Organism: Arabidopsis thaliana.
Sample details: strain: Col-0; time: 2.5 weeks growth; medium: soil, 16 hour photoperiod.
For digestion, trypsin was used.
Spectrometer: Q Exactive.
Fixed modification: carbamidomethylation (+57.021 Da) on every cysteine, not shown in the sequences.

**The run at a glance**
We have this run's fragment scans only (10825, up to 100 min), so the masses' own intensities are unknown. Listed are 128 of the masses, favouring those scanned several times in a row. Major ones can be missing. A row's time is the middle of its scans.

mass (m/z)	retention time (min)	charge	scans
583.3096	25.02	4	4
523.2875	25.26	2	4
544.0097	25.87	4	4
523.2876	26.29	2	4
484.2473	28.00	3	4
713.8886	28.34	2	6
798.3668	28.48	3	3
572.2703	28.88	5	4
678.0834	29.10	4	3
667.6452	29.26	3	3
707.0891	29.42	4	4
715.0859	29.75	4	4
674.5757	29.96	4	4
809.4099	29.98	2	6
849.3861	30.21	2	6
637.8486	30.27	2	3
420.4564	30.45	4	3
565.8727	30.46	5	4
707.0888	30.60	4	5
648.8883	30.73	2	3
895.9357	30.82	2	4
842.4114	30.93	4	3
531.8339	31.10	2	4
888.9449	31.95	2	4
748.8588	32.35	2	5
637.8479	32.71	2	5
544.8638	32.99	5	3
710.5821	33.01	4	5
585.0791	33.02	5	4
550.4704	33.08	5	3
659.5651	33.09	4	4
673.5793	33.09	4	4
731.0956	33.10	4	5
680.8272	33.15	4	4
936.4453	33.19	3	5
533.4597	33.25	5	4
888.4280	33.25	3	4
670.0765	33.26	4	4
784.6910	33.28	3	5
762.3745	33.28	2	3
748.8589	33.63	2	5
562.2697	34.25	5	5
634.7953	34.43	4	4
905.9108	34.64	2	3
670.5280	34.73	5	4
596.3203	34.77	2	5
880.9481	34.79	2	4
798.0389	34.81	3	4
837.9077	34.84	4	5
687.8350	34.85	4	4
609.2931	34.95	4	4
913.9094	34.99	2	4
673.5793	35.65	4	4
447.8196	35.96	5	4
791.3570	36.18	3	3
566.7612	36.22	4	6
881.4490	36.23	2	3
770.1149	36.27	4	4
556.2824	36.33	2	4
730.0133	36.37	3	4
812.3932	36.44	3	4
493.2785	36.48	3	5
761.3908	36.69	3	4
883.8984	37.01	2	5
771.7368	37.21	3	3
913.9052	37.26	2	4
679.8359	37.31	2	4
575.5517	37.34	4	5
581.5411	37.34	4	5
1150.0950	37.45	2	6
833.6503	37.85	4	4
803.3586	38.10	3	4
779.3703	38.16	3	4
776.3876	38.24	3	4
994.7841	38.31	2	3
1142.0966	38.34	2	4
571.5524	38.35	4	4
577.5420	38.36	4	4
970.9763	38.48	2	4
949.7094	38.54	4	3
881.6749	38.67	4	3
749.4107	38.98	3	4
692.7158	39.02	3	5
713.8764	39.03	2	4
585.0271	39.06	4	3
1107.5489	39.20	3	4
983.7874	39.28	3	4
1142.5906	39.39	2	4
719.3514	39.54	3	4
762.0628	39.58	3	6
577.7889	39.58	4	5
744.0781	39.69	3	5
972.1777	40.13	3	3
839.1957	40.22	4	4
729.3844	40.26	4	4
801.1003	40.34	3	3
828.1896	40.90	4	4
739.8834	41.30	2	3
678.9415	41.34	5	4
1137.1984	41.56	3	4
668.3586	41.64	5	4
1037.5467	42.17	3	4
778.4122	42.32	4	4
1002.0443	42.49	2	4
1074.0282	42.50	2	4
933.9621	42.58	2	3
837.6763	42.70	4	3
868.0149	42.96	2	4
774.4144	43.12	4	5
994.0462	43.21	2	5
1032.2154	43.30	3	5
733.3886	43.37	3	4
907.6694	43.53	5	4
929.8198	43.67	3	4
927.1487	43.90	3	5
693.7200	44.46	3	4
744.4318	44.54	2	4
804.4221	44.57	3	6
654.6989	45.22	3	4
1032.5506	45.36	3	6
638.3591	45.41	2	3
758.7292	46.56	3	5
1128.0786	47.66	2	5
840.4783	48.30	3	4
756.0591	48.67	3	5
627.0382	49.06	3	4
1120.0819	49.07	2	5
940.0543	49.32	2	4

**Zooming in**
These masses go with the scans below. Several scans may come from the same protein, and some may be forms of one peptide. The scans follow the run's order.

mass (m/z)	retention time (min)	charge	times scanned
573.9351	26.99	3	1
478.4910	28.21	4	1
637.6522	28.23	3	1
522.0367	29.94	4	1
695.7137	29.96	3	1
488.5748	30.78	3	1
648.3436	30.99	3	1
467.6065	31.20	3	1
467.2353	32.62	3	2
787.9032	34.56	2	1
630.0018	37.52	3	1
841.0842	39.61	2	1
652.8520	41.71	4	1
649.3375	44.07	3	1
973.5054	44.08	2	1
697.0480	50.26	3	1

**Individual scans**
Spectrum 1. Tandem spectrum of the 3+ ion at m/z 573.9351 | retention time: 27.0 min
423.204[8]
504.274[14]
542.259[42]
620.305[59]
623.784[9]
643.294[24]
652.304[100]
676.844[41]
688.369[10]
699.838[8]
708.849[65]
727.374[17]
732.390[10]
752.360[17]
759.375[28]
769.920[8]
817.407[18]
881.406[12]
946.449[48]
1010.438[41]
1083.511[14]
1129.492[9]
Best hit: DSTIGVHEETM(+15.99)ESLR - 99%
Fragment annotation:
ion	m/z
y4	504.274
y11-CH4SO++	620.305
y10++	623.784
y11-H2O++	643.294
y11++	652.304
y12-CH4SO++	676.844
y12-H2O++	699.838
y12++	708.849
y6	752.360
y13++	759.375
y7-CH4SO	817.407
y7	881.406
y8-CH4SO	946.449
y8	1010.438
y9-CH4SO	1083.511
y9-H2O	1129.492

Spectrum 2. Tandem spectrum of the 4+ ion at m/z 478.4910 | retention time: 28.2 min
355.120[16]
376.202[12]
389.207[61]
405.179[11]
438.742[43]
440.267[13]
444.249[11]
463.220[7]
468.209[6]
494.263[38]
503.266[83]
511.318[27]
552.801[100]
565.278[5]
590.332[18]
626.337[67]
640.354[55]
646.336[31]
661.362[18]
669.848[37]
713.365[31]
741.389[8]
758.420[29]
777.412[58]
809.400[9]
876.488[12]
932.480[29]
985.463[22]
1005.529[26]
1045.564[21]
Best hit: ENELSSFVEVHEAHKR - 99%
Fragment annotation:
ion	m/z
b3-H2O	355.120
y6++	389.207
y7++	438.742
y3	440.267
internal-SFVE	463.220
b4-H2O	468.209
y8-H2O++	494.263
y8++	503.266
y4	511.318
y9++	552.801
y10++	626.337
y5	640.354
y11++	669.848
y12++	713.365
y6	777.412
y7	876.488
y8	1005.529

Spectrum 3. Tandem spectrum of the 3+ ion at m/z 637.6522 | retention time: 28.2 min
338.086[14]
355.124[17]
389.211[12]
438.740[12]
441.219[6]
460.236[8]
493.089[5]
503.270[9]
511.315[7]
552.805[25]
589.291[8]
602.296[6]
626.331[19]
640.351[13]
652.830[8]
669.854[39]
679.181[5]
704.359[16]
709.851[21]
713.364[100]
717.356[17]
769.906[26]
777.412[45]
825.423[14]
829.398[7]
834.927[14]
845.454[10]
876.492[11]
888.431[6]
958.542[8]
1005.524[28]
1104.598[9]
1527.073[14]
Same neutral mass as scan 2, in a different charge state and at about the same time. The peaks in common include scan 2's y7, y7++, y8, y8++, y9++, y10++, y11++ and y12++.
Best hit: ENELSSFVEVHEAHKR - 99%
Fragment annotation:
ion	m/z
b3-H2O	355.124
y6++	389.211
y7++	438.740
y8++	503.270
y4	511.315
y9++	552.805
y10++	626.331
y5	640.351
y11++	669.854
y12-H2O++	704.359
y12++	713.364
y13++	769.906
y6	777.412
y14-H2O++	825.423
y7	876.492
y8	1005.524
y9	1104.598

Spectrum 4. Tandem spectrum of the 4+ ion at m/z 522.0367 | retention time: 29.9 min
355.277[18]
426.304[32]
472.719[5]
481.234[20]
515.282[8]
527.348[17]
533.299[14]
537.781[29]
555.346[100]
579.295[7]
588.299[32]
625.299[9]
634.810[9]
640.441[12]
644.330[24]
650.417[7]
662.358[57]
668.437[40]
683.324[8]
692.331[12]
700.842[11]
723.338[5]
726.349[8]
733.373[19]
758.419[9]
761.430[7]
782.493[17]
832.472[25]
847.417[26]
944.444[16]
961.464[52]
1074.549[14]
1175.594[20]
Best hit: K(+14.02)LVAELNQTLNNAEEEKK - 70%; KLVAE(+14.02)LNQTLNNAEEEKK - 15%
Fragment annotation for the first candidate:
ion	m/z
b3	355.277
b4	426.304
y8-NH3++	472.719
y8++	481.234
y4-H2O	515.282
y4	533.299
y9++	537.781
b5	555.346
y10-H2O++	579.295
y10++	588.299
a6	640.441
y5-H2O	644.330
b6-H2O	650.417
b6	668.437
y12-NH3++	700.842
y6	733.373
y7	847.417
y8-NH3	944.444
y8	961.464
y9	1074.549
y10	1175.594

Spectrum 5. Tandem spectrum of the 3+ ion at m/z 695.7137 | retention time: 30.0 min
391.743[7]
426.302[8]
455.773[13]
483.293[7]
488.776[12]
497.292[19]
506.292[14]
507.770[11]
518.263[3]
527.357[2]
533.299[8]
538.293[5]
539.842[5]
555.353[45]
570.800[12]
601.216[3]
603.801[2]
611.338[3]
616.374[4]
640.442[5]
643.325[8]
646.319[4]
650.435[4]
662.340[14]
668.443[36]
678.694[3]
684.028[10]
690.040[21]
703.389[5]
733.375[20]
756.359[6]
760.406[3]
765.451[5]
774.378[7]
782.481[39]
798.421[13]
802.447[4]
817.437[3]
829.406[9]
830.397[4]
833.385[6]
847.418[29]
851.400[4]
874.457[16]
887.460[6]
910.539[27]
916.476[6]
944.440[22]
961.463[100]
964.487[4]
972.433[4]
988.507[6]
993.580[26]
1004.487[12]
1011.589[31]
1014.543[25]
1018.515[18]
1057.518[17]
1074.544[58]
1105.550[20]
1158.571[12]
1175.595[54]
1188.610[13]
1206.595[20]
Best hit: K(+14.02)LVAELNQTLNNAEEEKK - 60%; KLVAE(+14.02)LNQTLNNAEEEKK - 25%
Fragment annotation for the first candidate:
ion	m/z
b7++	391.743
b8++	455.773
b9-H2O++	497.292
b9++	506.292
a5	527.357
y4	533.299
b5	555.353
a6	640.442
y11-H2O++	643.325
y5	662.340
b6	668.443
precursor-NH3+++	690.040
b13-H2O++	703.389
y6	733.375
b7-NH3	765.451
b7	782.481
y7-H2O	829.406
y7	847.418
b8	910.539
y8-NH3	944.440
y8	961.463
b9-H2O	993.580
b9	1011.589
y9-NH3	1057.518
y9	1074.544
y10-NH3	1158.571
y10	1175.595

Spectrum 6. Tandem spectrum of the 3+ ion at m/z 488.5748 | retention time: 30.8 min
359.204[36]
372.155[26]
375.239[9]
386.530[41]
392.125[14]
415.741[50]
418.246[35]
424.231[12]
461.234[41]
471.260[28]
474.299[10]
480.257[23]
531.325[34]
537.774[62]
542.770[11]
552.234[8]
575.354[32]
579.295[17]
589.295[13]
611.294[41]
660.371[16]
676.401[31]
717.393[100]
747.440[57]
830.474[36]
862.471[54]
Best hit: ELM(+15.99)DELGELKDR - 99%
Fragment annotation:
ion	m/z
y6++	359.204
b3-H2O	372.155
y7++	415.741
y3	418.246
y8-H2O++	471.260
y8++	480.257
y4	531.325
y9++	537.774
y10-CH4SO++	579.295
y10++	611.294
y5	660.371
y6	717.393
y7	830.474

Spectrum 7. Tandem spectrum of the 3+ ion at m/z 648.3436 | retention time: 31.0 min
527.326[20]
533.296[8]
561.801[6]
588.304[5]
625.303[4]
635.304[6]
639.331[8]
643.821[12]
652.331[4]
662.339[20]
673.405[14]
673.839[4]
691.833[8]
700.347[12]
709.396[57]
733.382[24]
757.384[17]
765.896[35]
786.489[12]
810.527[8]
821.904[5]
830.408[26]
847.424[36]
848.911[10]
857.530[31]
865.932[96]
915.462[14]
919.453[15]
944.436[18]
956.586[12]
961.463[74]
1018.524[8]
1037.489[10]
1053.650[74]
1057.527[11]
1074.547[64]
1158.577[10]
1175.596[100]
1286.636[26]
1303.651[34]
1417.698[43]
Best hit: LVAELNQTLNNAEEEKK - 99%
Fragment annotation:
ion	m/z
y4	533.296
y10++	588.304
y11-NH3++	643.821
y11++	652.331
y5	662.339
y12-H2O++	700.347
y6	733.382
y13-NH3++	757.384
y13++	765.896
y14-NH3++	821.904
y14++	830.408
y7	847.424
y15++	865.932
y16++	915.462
y8-NH3	944.436
y8	961.463
y9-NH3	1057.527
y9	1074.547
y10-NH3	1158.577
y10	1175.596
y11-NH3	1286.636
y11	1303.651
y12	1417.698
Probable co-eluting peptide: DKPVALSIVQAR (2+), giving y6 673.405, y7 786.489, y8 857.530, y10 1053.650

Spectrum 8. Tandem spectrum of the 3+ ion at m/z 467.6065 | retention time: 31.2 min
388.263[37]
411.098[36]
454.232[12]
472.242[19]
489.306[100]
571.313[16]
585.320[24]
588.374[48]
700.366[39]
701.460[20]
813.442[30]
Best hit: VEKDVELVTGALK - 99%
Fragment annotation:
ion	m/z
y4	388.263
b4-H2O	454.232
b4	472.242
y5	489.306
b5	571.313
y6	588.374
b6	700.366
y7	701.460
b7	813.442

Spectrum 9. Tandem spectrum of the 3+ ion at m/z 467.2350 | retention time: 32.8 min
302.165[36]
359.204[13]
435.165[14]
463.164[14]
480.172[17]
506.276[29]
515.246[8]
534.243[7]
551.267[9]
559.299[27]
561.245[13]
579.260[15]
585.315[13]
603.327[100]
Best hit: (+42.01)-MSIGHSAAPFSPR - 90%
Fragment annotation:
ion	m/z
y5++	302.165
y3	359.204
y4	506.276
y5-H2O	585.315
y5	603.327

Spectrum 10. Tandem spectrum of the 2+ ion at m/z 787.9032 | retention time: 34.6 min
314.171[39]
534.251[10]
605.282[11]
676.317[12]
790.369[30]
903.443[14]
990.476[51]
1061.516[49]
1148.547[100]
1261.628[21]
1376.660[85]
Best hit: VVDLSASLNAAEEEK - 99%
Fragment annotation:
ion	m/z
b3	314.171
y4	534.251
y5	605.282
y6	676.317
y7	790.369
y8	903.443
y9	990.476
y10	1061.516
y11	1148.547
y12	1261.628
y13	1376.660

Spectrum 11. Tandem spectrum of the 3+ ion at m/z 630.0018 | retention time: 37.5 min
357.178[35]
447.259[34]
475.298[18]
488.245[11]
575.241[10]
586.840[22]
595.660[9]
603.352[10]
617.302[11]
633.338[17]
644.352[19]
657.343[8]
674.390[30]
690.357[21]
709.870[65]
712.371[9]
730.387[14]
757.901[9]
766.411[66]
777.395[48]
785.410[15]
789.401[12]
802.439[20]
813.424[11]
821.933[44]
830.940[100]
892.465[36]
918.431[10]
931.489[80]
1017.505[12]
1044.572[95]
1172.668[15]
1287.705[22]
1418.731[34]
Best hit: NLEIMDKLEQAQNTIK - 99%
Fragment annotation:
ion	m/z
b3	357.178
y10++	586.840
y5	603.352
y11++	644.352
y6	674.390
y12++	709.870
y13-NH3++	757.901
y13++	766.411
y7-NH3	785.410
y7	802.439
y14-H2O++	821.933
y14++	830.940
y8	931.489
y9	1044.572
y10	1172.668
y11	1287.705
y12	1418.731

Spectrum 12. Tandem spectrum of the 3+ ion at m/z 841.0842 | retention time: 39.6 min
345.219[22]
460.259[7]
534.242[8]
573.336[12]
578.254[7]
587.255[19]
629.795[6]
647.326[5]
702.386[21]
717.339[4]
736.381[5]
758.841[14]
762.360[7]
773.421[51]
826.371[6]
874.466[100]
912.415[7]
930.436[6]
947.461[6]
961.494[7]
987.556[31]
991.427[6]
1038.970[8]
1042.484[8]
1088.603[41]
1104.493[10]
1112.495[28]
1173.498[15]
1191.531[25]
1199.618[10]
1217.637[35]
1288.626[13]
Best hit: LEDNDKQSSSSIETLTAEIDGLR - 99%
Fragment annotation:
ion	m/z
y3	345.219
y4	460.259
y5	573.336
b11-H2O++	587.255
y6	702.386
b13++	717.339
b14-H2O++	758.841
y7	773.421
b7-NH3	826.371
y8	874.466
b8-H2O	912.415
b8	930.436
y9	987.556
y10	1088.603
b10	1104.493
b11-H2O	1173.498
b11	1191.531
y11-H2O	1199.618
y11	1217.637

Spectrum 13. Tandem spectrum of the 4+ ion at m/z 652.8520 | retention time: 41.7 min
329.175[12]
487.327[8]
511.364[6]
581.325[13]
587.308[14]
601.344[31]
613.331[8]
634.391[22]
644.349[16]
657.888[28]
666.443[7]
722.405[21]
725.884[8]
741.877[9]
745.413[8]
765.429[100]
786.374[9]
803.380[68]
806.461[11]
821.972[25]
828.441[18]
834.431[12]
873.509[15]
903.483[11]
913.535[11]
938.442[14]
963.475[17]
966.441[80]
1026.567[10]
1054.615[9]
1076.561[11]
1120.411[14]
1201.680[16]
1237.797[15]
Best hit: KSEEISEYLSQITNLKEEIINK - 90%
Fragment annotation:
ion	m/z
y4	487.327
b5	587.308
y10++	601.344
y11++	657.888
y6	745.413
y13++	765.429
b7	803.380
y14++	821.972
y7	873.509
a8	938.442
b8	966.441
y10	1201.680

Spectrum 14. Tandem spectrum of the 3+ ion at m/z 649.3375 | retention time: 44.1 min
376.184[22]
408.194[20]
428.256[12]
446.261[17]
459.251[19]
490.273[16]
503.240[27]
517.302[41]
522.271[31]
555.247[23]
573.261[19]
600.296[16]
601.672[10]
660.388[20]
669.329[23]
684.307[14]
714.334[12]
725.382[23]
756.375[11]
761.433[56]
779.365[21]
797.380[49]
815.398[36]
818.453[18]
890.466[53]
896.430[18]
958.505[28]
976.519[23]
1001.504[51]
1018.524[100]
Best hit: LEQTQNTIQELMAELGK - 99%
Fragment annotation:
ion	m/z
y4-H2O	428.256
y4	446.261
y5	517.302
b5	600.296
b6	714.334
y7	761.433
b7-H2O	797.380
b7	815.398
y8	890.466
y9-NH3	1001.504
y9	1018.524

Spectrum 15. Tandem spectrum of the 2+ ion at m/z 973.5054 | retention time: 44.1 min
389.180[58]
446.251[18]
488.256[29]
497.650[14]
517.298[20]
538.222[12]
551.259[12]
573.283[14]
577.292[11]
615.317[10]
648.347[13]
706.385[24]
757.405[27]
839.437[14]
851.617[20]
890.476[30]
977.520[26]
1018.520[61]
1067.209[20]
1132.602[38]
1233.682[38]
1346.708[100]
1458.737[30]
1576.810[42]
Same neutral mass as scan 14, at another charge and at about the same time. Recurring here: that scan's y5, y8 and y9.
Best hit: LEQTQNTIQELMAELGK - 90%
Fragment annotation:
ion	m/z
y5	517.298
y6	648.347
y8	890.476
y9	1018.520
y12	1346.708

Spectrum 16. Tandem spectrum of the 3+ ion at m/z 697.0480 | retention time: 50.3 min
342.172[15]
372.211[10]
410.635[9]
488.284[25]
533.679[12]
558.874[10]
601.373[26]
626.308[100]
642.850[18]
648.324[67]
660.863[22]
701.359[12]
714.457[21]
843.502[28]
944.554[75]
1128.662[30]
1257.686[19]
Best hit: INVASSEIM(+15.99)ALTELINNLK - 90%
Fragment annotation:
ion	m/z
y4	488.284
y5	601.373
b7	701.359
y6	714.457
y7	843.502
y8	944.554
y10	1128.662
y11-H2O	1257.686

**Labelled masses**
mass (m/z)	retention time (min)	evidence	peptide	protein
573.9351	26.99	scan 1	DSTIGVHEETM(+15.99)ESLR	CIP1
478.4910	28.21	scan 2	ENELSSFVEVHEAHKR	CIP1
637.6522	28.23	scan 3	ENELSSFVEVHEAHKR	CIP1
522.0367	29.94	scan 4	K(+14.02)LVAELNQTLNNAEEEKK (site uncertain)	CIP1
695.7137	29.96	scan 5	K(+14.02)LVAELNQTLNNAEEEKK (site uncertain)	CIP1
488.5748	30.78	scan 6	ELM(+15.99)DELGELKDR	CIP1
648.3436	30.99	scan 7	LVAELNQTLNNAEEEKK	CIP1
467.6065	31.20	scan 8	VEKDVELVTGALK	CIP1
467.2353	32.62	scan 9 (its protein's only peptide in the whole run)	(+42.01)-MSIGHSAAPFSPR	F14O10.9 (rests on one peptide)
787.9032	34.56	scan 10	VVDLSASLNAAEEEK	CIP1
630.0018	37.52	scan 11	NLEIMDKLEQAQNTIK	CIP1
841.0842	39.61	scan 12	LEDNDKQSSSSIETLTAEIDGLR	CIP1
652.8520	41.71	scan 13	KSEEISEYLSQITNLKEEIINK	CIP1
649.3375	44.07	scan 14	LEQTQNTIQELMAELGK	CIP1
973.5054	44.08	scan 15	LEQTQNTIQELMAELGK	CIP1
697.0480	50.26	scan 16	INVASSEIM(+15.99)ALTELINNLK	CIP1

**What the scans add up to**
- Scans 1, 2, 3, 4, 5, 6, 7, 8, 10, 11, 12, 13, 14, 15 and 16: 12 peptides of COP1-interactive protein 1 (CIP1, F4JZY1). These scans cover residues 120-132, 479-495, 537-554, 648-675, 782-796, 835-850, 1098-1120, 1179-1200, 1253-1271 and 1362-1376 of its 1586 residues.